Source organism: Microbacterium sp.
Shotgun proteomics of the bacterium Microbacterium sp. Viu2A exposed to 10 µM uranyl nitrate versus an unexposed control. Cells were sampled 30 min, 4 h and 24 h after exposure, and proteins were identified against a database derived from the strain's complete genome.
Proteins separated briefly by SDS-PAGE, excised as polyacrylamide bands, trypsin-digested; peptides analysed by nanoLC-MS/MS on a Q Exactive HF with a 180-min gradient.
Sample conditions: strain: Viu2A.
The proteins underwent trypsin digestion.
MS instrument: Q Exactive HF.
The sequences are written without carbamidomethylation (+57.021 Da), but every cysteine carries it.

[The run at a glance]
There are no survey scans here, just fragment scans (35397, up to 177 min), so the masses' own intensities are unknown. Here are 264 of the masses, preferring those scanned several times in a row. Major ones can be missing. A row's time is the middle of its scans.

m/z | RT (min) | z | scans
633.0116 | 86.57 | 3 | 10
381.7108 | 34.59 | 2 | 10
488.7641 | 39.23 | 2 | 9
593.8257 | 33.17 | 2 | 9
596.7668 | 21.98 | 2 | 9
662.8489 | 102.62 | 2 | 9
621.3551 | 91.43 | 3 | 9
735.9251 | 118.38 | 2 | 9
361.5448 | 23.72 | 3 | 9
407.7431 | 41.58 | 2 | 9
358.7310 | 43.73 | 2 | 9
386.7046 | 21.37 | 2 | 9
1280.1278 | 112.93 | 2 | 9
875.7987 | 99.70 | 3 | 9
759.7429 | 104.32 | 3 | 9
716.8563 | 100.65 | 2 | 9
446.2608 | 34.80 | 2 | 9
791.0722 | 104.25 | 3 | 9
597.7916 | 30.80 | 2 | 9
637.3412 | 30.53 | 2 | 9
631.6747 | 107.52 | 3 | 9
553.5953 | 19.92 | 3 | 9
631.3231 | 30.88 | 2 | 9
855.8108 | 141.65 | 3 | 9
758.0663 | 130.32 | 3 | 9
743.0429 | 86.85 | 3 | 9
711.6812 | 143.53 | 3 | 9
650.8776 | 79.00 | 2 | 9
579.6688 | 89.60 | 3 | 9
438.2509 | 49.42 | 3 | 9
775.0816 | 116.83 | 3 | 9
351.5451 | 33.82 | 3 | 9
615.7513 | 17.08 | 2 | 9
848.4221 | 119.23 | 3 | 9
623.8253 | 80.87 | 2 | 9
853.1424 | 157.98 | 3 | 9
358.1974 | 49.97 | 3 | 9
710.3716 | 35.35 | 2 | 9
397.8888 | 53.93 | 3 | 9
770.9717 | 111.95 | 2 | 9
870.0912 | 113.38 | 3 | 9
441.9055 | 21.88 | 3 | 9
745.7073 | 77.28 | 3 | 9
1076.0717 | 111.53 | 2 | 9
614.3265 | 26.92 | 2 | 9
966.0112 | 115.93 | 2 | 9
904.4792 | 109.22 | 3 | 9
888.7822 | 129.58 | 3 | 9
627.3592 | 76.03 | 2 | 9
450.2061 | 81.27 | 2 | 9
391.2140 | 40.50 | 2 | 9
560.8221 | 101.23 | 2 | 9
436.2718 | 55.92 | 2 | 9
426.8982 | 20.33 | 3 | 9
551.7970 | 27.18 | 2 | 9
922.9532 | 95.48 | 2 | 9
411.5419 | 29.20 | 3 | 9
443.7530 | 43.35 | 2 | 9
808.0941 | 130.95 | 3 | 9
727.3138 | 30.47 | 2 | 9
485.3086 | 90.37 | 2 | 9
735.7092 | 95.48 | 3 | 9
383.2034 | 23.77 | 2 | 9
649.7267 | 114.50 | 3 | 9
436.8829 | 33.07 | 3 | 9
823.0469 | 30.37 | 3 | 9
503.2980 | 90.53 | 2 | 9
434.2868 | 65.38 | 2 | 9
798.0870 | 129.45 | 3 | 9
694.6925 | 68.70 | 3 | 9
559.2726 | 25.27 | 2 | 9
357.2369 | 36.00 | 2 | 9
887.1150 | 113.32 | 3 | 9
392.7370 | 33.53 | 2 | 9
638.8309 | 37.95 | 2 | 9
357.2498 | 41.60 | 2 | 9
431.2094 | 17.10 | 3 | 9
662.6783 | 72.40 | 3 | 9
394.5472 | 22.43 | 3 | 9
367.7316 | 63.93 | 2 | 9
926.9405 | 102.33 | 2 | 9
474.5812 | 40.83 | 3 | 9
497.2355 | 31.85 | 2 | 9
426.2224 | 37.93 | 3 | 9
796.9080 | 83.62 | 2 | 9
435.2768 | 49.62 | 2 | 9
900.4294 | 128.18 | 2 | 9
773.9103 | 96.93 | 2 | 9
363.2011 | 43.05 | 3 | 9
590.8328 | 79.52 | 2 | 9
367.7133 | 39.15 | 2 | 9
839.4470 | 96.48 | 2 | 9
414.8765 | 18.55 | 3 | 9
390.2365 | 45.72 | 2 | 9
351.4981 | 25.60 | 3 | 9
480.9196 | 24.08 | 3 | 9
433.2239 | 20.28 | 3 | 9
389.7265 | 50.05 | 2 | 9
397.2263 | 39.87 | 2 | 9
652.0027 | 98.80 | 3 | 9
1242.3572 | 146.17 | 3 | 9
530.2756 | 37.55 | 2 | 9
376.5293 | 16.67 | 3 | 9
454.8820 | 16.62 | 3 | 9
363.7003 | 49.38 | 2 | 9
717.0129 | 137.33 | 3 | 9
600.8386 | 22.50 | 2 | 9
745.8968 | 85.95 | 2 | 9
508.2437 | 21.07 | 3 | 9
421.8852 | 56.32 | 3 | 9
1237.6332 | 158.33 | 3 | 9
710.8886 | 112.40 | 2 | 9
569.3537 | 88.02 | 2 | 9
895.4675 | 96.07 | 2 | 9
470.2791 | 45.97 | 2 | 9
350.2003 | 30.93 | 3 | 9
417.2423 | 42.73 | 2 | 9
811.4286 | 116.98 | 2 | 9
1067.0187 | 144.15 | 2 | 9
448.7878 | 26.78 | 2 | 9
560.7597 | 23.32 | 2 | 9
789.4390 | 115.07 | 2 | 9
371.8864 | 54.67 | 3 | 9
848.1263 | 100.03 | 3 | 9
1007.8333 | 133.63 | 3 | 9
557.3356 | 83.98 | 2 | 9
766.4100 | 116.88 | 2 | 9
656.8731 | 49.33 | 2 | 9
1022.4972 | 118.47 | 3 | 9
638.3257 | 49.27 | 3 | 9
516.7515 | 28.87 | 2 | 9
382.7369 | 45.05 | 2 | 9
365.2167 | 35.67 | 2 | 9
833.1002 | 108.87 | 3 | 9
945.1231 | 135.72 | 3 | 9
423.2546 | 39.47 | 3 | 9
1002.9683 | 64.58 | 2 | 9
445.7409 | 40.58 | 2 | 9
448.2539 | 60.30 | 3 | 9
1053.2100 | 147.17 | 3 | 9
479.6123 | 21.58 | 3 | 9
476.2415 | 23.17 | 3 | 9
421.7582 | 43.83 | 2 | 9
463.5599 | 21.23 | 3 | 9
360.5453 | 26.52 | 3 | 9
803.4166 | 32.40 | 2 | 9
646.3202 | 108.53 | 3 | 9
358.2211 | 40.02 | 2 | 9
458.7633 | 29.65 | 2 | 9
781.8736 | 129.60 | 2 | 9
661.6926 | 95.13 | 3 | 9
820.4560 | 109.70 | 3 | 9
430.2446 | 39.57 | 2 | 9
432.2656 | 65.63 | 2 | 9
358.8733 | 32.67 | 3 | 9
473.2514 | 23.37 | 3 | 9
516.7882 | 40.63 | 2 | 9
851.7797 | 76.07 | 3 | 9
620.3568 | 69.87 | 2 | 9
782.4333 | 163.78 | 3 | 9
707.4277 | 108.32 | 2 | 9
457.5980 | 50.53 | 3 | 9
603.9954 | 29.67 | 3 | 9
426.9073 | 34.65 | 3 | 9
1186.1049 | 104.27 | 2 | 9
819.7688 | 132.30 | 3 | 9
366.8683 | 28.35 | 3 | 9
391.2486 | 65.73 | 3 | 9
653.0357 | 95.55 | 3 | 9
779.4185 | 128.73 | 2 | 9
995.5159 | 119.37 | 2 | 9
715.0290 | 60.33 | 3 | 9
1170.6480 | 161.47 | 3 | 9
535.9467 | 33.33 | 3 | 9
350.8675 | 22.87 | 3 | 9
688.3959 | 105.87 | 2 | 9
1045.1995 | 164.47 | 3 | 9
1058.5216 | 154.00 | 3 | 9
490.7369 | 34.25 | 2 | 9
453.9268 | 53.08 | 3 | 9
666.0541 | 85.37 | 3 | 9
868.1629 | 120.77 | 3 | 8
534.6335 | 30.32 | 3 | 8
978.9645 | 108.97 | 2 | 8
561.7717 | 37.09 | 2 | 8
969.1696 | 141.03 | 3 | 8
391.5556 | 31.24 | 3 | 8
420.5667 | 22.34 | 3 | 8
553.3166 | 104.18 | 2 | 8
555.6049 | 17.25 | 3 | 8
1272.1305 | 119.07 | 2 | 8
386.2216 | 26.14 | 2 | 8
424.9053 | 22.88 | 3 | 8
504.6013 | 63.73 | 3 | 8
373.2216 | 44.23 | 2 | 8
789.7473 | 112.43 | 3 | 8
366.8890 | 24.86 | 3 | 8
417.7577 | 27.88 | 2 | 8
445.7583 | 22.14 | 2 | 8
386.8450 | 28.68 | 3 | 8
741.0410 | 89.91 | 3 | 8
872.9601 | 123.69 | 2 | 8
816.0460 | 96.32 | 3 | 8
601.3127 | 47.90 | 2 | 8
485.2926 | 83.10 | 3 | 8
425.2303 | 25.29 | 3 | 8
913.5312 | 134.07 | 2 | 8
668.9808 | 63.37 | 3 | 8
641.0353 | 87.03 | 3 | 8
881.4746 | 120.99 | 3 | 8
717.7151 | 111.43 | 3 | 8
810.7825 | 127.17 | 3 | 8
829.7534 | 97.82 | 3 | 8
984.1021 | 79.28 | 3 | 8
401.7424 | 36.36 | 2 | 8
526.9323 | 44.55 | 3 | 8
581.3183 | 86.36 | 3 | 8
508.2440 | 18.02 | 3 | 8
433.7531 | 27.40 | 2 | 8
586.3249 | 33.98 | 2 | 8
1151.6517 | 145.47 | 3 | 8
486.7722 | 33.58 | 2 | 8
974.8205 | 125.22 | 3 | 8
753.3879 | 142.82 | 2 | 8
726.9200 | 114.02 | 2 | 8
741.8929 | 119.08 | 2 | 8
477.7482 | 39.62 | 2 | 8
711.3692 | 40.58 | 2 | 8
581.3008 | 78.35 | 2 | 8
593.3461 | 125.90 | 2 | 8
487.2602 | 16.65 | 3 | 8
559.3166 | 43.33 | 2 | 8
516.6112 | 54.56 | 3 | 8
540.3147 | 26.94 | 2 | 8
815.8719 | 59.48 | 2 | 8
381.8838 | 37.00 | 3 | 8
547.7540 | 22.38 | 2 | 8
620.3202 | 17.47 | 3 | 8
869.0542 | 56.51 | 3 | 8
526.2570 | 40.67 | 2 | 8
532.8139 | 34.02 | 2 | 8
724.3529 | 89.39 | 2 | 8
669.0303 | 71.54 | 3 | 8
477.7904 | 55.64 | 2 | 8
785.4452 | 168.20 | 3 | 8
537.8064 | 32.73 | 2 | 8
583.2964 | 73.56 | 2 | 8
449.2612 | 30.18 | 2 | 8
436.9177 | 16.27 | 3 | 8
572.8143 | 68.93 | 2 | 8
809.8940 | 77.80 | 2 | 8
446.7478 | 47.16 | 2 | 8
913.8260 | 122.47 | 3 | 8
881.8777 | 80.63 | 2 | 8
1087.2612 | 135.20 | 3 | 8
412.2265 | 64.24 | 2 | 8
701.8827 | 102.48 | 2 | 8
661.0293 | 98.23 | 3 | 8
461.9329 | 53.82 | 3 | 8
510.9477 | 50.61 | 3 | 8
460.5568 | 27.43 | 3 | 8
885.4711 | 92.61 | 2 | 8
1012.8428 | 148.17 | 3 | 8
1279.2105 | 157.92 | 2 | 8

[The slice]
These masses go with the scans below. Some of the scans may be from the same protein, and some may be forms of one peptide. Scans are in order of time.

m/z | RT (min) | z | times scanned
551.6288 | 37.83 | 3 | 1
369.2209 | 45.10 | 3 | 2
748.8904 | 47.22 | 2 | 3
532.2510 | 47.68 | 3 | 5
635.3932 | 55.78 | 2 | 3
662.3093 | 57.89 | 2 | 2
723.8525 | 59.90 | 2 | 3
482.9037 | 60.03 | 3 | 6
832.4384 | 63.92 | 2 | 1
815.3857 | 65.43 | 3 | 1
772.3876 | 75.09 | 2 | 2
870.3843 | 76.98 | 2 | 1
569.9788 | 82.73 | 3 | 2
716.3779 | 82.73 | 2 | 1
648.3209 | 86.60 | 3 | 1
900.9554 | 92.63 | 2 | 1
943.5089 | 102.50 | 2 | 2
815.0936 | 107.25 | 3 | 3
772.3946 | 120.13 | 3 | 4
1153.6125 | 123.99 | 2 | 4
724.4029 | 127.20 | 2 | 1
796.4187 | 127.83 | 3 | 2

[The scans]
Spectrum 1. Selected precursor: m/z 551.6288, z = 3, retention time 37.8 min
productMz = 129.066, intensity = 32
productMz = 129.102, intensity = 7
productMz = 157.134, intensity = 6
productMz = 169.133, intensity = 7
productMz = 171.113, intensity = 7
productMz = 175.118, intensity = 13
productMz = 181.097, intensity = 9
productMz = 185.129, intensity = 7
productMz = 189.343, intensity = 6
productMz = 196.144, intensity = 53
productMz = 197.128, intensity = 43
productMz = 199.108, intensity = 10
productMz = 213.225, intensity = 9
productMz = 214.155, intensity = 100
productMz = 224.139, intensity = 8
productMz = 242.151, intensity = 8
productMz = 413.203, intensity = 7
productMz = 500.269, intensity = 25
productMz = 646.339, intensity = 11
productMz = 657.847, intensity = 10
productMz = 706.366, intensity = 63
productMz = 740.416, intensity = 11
Candidates, best first:
1) QIPTVDTSAPAPGSRR - 0.90
Fragment ions: 171.113 internal-PT-CO, 175.118 y_1, 181.097 internal-PT-H2O, 199.108 internal-PT, 214.155 a_2, 224.139 b_2-H2O, 242.151 b_2, 413.203 internal-PTVD, 500.269 y_10++, 657.847 y_13++, 706.366 y_14++, 740.416 y_7

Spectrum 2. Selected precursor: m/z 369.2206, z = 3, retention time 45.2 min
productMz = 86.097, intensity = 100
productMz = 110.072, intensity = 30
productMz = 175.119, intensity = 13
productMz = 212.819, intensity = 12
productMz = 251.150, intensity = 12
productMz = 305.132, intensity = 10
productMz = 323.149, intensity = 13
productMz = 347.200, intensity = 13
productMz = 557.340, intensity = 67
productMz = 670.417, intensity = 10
Candidates, best first:
1) LNAHLPLATR - 0.90
Fragment ions: 86.097 immonium L/I, 110.072 immonium H, 175.119 y_1, 251.150 internal-HL, 323.149 internal-NAH, 347.200 y_3, 557.340 y_5, 670.417 y_6

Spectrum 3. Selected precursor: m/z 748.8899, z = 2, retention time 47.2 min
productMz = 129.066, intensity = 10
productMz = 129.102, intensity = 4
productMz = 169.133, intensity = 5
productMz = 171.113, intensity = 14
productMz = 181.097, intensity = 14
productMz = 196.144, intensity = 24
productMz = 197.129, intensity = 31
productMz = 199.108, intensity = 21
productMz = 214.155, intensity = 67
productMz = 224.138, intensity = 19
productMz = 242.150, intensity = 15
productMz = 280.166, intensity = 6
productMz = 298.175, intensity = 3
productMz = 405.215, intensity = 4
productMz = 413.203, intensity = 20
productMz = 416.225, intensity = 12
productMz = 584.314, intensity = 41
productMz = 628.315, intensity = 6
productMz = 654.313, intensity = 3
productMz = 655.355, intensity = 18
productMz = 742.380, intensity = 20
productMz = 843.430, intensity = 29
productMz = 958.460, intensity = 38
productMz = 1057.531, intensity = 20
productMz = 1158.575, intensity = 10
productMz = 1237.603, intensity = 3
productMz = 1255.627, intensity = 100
Compared with scan 1, this peptide measures about 156.10 Da lighter. The peaks in common include scan 1's b_2. Moved by the same mass, divided by the ion's charge: that scan's y_7 to 584.314 (y_6 here), y_14++ to 628.315 (y_13++ here).
Candidates, best first:
1) QIPTVDTSAPAPGSR - 0.99
Fragment ions: 171.113 internal-PT-CO, 181.097 internal-PT-H2O, 199.108 internal-PT, 214.155 a_2, 224.138 b_2-H2O, 242.150 b_2, 280.166 internal-PTV-H2O, 298.175 internal-PTV, 413.203 internal-PTVD, 416.225 y_4, 584.314 y_6, 628.315 y_13++, 655.355 y_7, 742.380 y_8, 843.430 y_9, 958.460 y_10, 1057.531 y_11, 1158.575 y_12, 1255.627 y_13

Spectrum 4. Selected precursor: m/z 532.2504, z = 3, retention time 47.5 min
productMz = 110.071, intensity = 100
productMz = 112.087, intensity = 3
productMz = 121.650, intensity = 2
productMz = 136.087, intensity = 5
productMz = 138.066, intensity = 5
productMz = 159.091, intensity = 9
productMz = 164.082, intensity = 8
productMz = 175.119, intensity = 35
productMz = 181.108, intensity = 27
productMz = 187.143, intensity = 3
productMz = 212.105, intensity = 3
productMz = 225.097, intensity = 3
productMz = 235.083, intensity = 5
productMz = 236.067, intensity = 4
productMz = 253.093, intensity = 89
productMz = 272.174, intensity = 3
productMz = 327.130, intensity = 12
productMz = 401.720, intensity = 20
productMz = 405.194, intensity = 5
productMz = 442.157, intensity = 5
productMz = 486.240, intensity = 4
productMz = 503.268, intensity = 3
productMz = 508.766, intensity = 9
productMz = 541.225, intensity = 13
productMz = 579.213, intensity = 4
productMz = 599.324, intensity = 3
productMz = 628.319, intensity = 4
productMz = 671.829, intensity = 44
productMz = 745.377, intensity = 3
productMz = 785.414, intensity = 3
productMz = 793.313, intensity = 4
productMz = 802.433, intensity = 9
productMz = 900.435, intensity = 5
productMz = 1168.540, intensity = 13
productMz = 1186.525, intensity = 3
Candidates, best first:
1) HDPNDVDWLGRDR - 0.90
Fragment ions: 110.071 immonium H, 112.087 immonium R-NH3, 159.091 immonium W, 175.119 y_1, 212.105 internal-PN, 225.097 a_2, 235.083 b_2-H2O, 253.093 b_2, 327.130 internal-DPN, 401.720 y_6++, 442.157 internal-DPND, 486.240 y_4-NH3, 503.268 y_4, 508.766 y_8++, 541.225 internal-PNDVD, 579.213 b_5, 599.324 y_5-NH3, 671.829 y_11++, 793.313 b_7, 802.433 y_6, 900.435 y_7-NH3

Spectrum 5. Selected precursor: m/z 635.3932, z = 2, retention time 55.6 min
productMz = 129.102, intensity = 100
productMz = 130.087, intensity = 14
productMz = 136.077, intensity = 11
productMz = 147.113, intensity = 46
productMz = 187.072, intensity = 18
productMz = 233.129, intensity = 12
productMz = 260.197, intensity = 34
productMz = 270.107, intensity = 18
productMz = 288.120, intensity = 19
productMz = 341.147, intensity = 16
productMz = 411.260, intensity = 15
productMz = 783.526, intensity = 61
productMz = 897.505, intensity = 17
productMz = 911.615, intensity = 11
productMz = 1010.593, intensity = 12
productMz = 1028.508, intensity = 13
Candidates, best first:
1) GETAKPSLIILK - 0.99
Fragment ions: 129.102 y_1-H2O, 130.087 y_1-NH3, 147.113 y_1, 187.072 b_2, 260.197 y_2, 270.107 b_3-H2O, 288.120 b_3, 341.147 b_4-H2O, 411.260 internal-PSLI, 783.526 y_7, 897.505 b_9, 911.615 y_8, 1010.593 b_10

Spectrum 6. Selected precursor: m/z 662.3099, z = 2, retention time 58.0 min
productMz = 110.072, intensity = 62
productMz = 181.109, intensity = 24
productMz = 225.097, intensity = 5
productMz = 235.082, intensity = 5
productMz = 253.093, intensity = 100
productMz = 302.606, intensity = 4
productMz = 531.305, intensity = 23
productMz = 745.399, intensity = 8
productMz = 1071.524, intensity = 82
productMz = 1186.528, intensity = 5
Candidates, best first:
1) HDPNDVDWLGR - 0.90
Fragment ions: 110.072 immonium H, 225.097 a_2, 235.082 b_2-H2O, 253.093 b_2, 531.305 y_4, 745.399 y_6, 1071.524 y_9

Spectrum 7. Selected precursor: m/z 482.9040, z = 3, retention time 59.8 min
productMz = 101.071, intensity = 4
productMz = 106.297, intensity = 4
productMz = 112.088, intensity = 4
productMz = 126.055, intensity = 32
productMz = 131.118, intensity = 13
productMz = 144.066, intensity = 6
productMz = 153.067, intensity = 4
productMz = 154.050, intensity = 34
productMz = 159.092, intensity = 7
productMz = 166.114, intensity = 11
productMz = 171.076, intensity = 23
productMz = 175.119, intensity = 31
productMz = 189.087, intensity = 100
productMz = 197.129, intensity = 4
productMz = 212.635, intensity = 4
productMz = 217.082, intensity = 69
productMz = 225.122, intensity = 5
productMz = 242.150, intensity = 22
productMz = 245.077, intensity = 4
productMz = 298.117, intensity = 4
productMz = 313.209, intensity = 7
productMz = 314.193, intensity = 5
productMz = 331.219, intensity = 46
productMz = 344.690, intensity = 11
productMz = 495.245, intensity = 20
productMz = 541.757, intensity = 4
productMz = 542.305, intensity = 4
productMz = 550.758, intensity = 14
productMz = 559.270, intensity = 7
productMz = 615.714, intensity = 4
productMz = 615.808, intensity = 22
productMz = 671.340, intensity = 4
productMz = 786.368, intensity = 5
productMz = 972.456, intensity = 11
Candidates, best first:
1) SELQWDEIDRR - 0.99
Fragment ions: 101.071 immonium Q, 112.088 immonium R-NH3, 159.092 immonium W, 166.114 y_2++, 175.119 y_1, 189.087 a_2, 217.082 b_2, 242.150 internal-LQ, 245.077 internal-DE, 313.209 y_2-H2O, 314.193 y_2-NH3, 331.219 y_2, 344.690 y_5++, 495.245 y_7++, 542.305 y_4-NH3, 550.758 y_8-NH3++, 559.270 y_8++, 615.808 y_9++, 671.340 y_5-NH3, 786.368 y_6-NH3, 972.456 y_7-NH3

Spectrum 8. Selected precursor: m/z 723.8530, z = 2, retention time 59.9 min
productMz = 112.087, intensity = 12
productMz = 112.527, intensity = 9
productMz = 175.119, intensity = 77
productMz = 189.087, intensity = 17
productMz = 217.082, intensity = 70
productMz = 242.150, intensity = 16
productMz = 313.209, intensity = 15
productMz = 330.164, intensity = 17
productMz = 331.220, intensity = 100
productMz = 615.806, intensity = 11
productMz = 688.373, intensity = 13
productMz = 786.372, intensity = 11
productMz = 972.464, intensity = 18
Same neutral mass as scan 7, in a different charge state and at about the same time. The peaks in common include that scan's b_2, y_1 and y_2.
Candidates, best first:
1) SELQWDEIDRR - 0.99
Fragment ions: 112.087 immonium R-NH3, 175.119 y_1, 189.087 a_2, 217.082 b_2, 242.150 internal-LQ, 313.209 y_2-H2O, 330.164 b_3, 331.220 y_2, 688.373 y_5, 786.372 y_6-NH3

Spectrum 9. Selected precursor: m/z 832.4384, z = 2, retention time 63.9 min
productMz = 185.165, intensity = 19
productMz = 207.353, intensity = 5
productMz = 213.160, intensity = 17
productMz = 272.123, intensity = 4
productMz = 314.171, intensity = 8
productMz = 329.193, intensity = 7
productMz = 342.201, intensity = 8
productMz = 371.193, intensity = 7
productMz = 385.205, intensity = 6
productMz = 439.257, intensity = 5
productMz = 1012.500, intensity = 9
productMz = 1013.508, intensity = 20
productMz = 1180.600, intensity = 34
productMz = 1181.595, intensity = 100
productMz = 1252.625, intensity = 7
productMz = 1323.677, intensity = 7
Candidates, best first:
1) VLEAAPAPDAESLAPGR - 0.90
Fragment ions: 185.165 a_2, 213.160 b_2, 272.123 internal-EAA, 314.171 internal-LEA, 329.193 y_3, 342.201 b_3, 385.205 internal-LEAA, 1012.500 y_10, 1180.600 y_12

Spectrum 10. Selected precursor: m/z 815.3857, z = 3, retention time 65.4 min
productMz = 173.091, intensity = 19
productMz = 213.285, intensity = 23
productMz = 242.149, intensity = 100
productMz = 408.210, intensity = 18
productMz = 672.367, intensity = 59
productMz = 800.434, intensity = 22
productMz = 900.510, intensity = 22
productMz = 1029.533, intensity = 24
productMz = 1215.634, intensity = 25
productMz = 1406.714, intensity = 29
Candidates, best first:
1) LQMDSTAQYGYGSLHEGVVSSSK - 0.60
Fragment ions: 173.091 internal-TA, 242.149 b_2, 408.210 y_4, 1406.714 y_14

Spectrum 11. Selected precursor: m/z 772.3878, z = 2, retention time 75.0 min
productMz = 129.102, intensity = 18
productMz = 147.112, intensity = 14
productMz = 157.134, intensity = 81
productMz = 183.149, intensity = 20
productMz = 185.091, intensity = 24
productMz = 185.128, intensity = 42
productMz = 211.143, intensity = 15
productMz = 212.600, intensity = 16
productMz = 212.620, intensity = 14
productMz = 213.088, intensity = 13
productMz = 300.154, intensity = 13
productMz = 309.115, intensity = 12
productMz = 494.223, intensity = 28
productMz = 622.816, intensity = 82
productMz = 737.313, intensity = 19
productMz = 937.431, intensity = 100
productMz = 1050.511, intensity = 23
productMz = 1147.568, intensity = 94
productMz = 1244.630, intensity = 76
Candidates, best first:
1) AIDPPISIQDSMEK - 0.99
Fragment ions: 129.102 y_1-H2O, 147.112 y_1, 157.134 a_2, 183.149 internal-PI-CO, 185.091 internal-DP-CO, 185.128 b_2, 211.143 internal-PI, 213.088 internal-DP, 300.154 b_3, 494.223 y_4, 622.816 y_11++, 737.313 y_6, 937.431 y_8, 1050.511 y_9, 1147.568 y_10, 1244.630 y_11

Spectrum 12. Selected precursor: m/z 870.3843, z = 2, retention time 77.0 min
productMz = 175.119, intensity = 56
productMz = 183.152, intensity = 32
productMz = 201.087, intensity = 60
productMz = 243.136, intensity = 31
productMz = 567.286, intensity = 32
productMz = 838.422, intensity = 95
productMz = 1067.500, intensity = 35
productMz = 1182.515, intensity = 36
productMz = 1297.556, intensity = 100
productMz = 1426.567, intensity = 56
Candidates, best first:
1) EALEDDNDWNTYVR - 0.90
Fragment ions: 175.119 y_1, 201.087 b_2, 243.136 internal-LE, 838.422 y_6, 1067.500 y_8, 1182.515 y_9, 1297.556 y_10, 1426.567 y_11

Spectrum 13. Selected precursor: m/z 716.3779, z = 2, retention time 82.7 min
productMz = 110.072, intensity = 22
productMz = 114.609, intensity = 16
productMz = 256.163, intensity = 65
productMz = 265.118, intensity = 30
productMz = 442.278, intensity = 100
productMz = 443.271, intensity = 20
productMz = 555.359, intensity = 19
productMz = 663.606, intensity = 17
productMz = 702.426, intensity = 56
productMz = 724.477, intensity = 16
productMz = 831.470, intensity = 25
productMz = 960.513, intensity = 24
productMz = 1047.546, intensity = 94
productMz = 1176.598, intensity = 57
Candidates, best first:
1) AALESEEFLPAVR - 0.99
Fragment ions: 256.163 b_3, 442.278 y_4, 555.359 y_5, 702.426 y_6, 831.470 y_7, 960.513 y_8, 1047.546 y_9, 1176.598 y_10

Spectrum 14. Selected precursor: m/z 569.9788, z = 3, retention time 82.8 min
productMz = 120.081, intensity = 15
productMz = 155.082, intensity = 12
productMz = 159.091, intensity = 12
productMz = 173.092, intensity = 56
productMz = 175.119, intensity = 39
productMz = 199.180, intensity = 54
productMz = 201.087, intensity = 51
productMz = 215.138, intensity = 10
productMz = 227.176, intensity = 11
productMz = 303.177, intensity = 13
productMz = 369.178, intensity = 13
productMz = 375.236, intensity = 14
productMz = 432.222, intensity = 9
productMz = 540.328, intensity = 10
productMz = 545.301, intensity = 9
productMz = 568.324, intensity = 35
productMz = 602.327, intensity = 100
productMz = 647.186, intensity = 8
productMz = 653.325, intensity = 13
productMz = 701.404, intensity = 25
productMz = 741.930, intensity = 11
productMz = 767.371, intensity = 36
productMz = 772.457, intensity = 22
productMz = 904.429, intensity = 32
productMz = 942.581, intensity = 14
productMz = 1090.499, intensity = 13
Candidates, best first:
1) FLHGLPGVDAVGLEQR - 0.90
Fragment ions: 120.081 immonium F, 175.119 y_1, 303.177 y_2, 369.178 internal-PGVD, 432.222 y_3, 540.328 a_5, 545.301 y_4, 568.324 b_5, 602.327 y_5, 701.404 y_6
Looks chimeric with: AEITGFWHNYDSLR/3 at m/z 570.27, with 201.087 b_2, 375.236 y_3, 653.325 y_5, 767.371 y_6, 904.429 y_7

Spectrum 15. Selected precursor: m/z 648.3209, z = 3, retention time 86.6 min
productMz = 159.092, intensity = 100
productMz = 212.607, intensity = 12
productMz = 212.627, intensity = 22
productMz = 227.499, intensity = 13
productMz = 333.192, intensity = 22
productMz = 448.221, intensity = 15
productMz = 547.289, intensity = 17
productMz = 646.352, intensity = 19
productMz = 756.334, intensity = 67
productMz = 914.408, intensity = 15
Candidates, best first:
1) RYESYGWQVQVVDWK - 0.90
Fragment ions: 159.092 immonium W, 333.192 y_2, 448.221 y_3, 547.289 y_4, 646.352 y_5, 756.334 b_6

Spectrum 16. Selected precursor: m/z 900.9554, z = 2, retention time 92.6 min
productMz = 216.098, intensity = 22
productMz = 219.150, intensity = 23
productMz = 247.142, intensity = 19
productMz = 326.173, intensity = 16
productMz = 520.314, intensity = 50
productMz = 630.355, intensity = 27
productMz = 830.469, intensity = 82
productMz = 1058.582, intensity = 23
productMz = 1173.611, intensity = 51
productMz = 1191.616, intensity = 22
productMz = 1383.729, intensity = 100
Candidates, best first:
1) TNSDPIDDISIGGEVIR - 0.90
Fragment ions: 216.098 b_2, 630.355 y_6, 830.469 y_8, 1058.582 y_10, 1173.611 y_11, 1383.729 y_13

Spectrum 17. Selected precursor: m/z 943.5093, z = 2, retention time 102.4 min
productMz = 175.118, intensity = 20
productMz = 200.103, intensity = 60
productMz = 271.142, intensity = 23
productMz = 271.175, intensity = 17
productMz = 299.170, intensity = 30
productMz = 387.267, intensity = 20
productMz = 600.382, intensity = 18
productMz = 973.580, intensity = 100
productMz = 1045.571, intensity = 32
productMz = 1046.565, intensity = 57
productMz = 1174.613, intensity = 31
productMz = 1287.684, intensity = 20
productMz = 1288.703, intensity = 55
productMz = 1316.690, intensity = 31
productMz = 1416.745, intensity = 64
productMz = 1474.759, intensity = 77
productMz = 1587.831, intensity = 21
Candidates, best first:
1) GAAVLGTGGGGDPYIGALLAR - 0.90
Fragment ions: 175.118 y_1, 200.103 b_3, 271.175 a_4, 299.170 b_4, 600.382 y_6, 973.580 y_9, 1316.690 y_14, 1474.759 y_16, 1587.831 y_17

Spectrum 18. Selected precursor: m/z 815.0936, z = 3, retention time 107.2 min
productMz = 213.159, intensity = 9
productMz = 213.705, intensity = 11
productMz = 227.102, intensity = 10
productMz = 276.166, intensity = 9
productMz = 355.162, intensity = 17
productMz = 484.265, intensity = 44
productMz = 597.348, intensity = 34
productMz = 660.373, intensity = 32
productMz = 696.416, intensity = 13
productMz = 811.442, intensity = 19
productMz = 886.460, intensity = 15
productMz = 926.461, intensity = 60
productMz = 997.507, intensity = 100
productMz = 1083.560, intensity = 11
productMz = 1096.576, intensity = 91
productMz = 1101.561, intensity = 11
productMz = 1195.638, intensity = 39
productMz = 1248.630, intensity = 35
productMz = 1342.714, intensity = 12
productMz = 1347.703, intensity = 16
Candidates, best first:
1) KVLGFDPEQSFVVADDVIAHTR - 0.99
Fragment ions: 213.159 internal-VL, 227.102 internal-PE, 276.166 y_2, 355.162 internal-PEQ, 484.265 y_4, 597.348 y_5, 660.373 b_6, 696.416 y_6, 811.442 y_7, 886.460 b_8, 926.461 y_8, 997.507 y_9, 1083.560 b_10-H2O, 1096.576 y_10, 1101.561 b_10, 1195.638 y_11, 1248.630 b_11, 1342.714 y_12, 1347.703 b_12

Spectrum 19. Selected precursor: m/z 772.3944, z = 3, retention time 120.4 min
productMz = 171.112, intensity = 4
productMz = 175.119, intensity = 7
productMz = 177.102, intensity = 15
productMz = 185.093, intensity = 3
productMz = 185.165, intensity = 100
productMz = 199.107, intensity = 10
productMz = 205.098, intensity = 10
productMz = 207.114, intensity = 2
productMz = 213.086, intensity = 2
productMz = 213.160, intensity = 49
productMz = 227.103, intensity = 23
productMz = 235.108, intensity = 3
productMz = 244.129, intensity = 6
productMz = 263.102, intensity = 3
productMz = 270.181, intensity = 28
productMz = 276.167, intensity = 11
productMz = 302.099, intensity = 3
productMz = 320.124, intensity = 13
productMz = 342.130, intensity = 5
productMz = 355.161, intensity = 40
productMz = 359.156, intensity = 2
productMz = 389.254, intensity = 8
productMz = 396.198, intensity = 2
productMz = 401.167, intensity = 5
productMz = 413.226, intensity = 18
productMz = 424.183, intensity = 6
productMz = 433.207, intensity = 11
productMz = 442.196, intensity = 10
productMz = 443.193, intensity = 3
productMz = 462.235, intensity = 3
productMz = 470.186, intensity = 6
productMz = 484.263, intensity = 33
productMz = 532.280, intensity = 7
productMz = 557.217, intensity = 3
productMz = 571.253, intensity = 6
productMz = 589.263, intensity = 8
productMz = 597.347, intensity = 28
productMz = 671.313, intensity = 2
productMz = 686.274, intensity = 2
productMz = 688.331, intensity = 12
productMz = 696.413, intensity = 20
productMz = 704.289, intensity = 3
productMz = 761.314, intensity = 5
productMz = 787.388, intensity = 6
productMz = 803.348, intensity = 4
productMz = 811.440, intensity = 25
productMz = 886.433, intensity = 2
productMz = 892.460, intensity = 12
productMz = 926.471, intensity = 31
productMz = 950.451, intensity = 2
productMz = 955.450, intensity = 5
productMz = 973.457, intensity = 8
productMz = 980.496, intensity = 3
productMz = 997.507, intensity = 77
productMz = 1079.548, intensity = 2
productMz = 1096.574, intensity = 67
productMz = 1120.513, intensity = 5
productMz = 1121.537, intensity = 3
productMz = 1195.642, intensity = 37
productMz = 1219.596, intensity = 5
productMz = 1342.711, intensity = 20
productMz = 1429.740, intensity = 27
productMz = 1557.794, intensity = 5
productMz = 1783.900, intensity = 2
Compared with scan 18, this peptide measures about 128.10 Da lighter. Recurring here: that scan's y_5, y_6, y_7, y_8, y_9, y_10, y_11 and y_12. Moved by the same mass: that scan's b_6 to 532.280 (b_5 here), b_10 to 973.457 (b_9 here), b_12 to 1219.596 (b_11 here).
Candidates, best first:
1) VLGFDPEQSFVVADDVIAHTR - 0.99
Fragment ions: 171.112 internal-LG, 175.119 y_1, 177.102 internal-GF-CO, 185.093 internal-DP-CO, 185.165 a_2, 199.107 internal-PE-CO, 205.098 internal-GF, 207.114 y_3++, 213.086 internal-DP, 213.160 b_2, 227.103 internal-PE, 235.108 internal-SF, 263.102 internal-FD, 270.181 b_3, 276.167 y_2, 302.099 internal-ADD, 320.124 internal-GFD, 342.130 internal-DPE, 355.161 internal-PEQ, 396.198 y_3-NH3, 401.167 internal-VADD, 413.226 y_3, 433.207 internal-LGFD, 442.196 internal-PEQS, 462.235 internal-QSFV, 470.186 internal-DPEQ, 484.263 y_4, 532.280 b_5, 589.263 internal-PEQSF, 597.347 y_5, 688.331 internal-PEQSFV, 696.413 y_6, 811.440 y_7, 886.433 b_8, 892.460 y_16++, 926.471 y_8, 955.450 b_9-H2O, 973.457 b_9, 997.507 y_9, 1079.548 y_10-NH3, 1096.574 y_10, 1195.642 y_11, 1219.596 b_11, 1342.711 y_12, 1429.740 y_13, 1557.794 y_14, 1783.900 y_16

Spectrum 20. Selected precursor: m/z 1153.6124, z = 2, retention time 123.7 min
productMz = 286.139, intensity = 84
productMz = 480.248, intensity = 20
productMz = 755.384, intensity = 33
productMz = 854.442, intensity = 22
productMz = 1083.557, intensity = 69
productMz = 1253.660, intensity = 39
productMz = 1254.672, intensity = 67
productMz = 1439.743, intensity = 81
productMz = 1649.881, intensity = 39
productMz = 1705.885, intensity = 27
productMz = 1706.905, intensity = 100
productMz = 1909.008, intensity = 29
Candidates, best first:
1) GVEITTGPLGQGLASAVGFAYAAR - 0.90
Fragment ions: 286.139 b_3, 480.248 y_4, 755.384 b_8, 854.442 y_8, 1083.557 y_11, 1253.660 y_13, 1705.885 y_18

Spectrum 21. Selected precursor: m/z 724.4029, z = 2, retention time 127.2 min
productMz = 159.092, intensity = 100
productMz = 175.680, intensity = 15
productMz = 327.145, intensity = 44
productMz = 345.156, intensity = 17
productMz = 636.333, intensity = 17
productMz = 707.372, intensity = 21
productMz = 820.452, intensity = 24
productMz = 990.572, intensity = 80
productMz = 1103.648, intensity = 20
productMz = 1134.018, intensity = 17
Candidates, best first:
1) ASWLGILAGGDFIK - 0.90
Fragment ions: 159.092 immonium W, 327.145 b_3-H2O, 345.156 b_3, 636.333 y_6, 707.372 y_7, 820.452 y_8, 990.572 y_10, 1103.648 y_11

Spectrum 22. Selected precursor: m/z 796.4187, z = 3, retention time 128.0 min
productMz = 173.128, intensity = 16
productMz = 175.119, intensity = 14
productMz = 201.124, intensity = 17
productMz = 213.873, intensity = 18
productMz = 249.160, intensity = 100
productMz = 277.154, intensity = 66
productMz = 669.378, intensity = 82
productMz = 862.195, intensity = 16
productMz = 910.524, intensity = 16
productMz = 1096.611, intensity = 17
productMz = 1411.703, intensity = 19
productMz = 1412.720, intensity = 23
Candidates, best first:
1) YLVTVAETVGEEWLQPHLFR - 0.90
Fragment ions: 173.128 internal-VT-CO, 175.119 y_1, 201.124 internal-VT, 249.160 a_2, 277.154 b_2, 669.378 y_5, 910.524 y_7, 1096.611 y_8, 1411.703 y_11

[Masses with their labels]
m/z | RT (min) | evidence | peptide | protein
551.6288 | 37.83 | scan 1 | QIPTVDTSAPAPGSRR | mltG
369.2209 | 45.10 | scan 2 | LNAHLPLATR | nucS
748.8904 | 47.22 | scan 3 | QIPTVDTSAPAPGSR | mltG
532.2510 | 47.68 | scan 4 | HDPNDVDWLGRDR | Transketolase (A0AAD4A0F8)
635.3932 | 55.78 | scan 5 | GETAKPSLIILK | Transketolase (A0AAD4A0F8)
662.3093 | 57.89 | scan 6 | HDPNDVDWLGR | Transketolase (A0AAD4A0F8)
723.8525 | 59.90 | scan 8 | SELQWDEIDRR | Transketolase (A0AAD4A0F8)
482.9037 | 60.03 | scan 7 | SELQWDEIDRR | Transketolase (A0AAD4A0F8)
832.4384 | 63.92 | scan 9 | VLEAAPAPDAESLAPGR | fmt
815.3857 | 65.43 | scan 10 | LQMDSTAQYGYGSLHEGVVSSSK (uncertain) | mltG, if the peptide is right
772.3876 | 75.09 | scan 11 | AIDPPISIQDSMEK | Paraslipin (A0A4Y4B724)
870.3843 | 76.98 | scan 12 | EALEDDNDWNTYVR | mltG
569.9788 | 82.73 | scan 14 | FLHGLPGVDAVGLEQR | deoC
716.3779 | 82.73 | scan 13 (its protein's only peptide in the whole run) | AALESEEFLPAVR | DSBA oxidoreductase (A0A4Y4B5P3) (rests on one peptide)
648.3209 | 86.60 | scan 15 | RYESYGWQVQVVDWK | Transketolase (A0AAD4A0F8)
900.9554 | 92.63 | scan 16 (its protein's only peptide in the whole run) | TNSDPIDDISIGGEVIR | RNA-binding S4 domain-containing protein (A0ACD4B6L7) (rests on one peptide)
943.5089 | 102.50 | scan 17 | GAAVLGTGGGGDPYIGALLAR | DUF917 domain-containing protein (A0A4Y4B5V3)
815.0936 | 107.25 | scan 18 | KVLGFDPEQSFVVADDVIAHTR | Transketolase (A0AAD4A0F8)
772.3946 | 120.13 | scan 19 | VLGFDPEQSFVVADDVIAHTR | Transketolase (A0AAD4A0F8)
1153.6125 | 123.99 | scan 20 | GVEITTGPLGQGLASAVGFAYAAR | Transketolase (A0AAD4A0F8)
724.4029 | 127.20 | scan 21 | ASWLGILAGGDFIK | deoC
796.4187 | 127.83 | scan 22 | YLVTVAETVGEEWLQPHLFR | deoC

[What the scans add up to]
- Scans 1, 3 and 12: 3 peptides of Endolytic murein transglycosylase (mltG, A0AAD3X4Y1, Microbacterium maritypicum). These scans cover residues 30-45 and 424-437 of its 505 residues. Scan 10 may belong here too.
- Scans 4, 5, 6, 7, 8, 15, 18, 19 and 20: 8 peptides of Transketolase (F6W70_09390, A0AAD4A0F8, Microbacterium maritypicum). These scans cover residues 2-12, 53-65, 114-137, 213-227, 248-259 and 290-311 of its 703 residues.
- Scans 14, 21 and 22: 3 peptides of Deoxyribose-phosphate aldolase (deoC, A0ACD4BAI1, Microbacterium maritypicum). These scans cover residues 27-42, 220-233 and 283-302 of its 333 residues.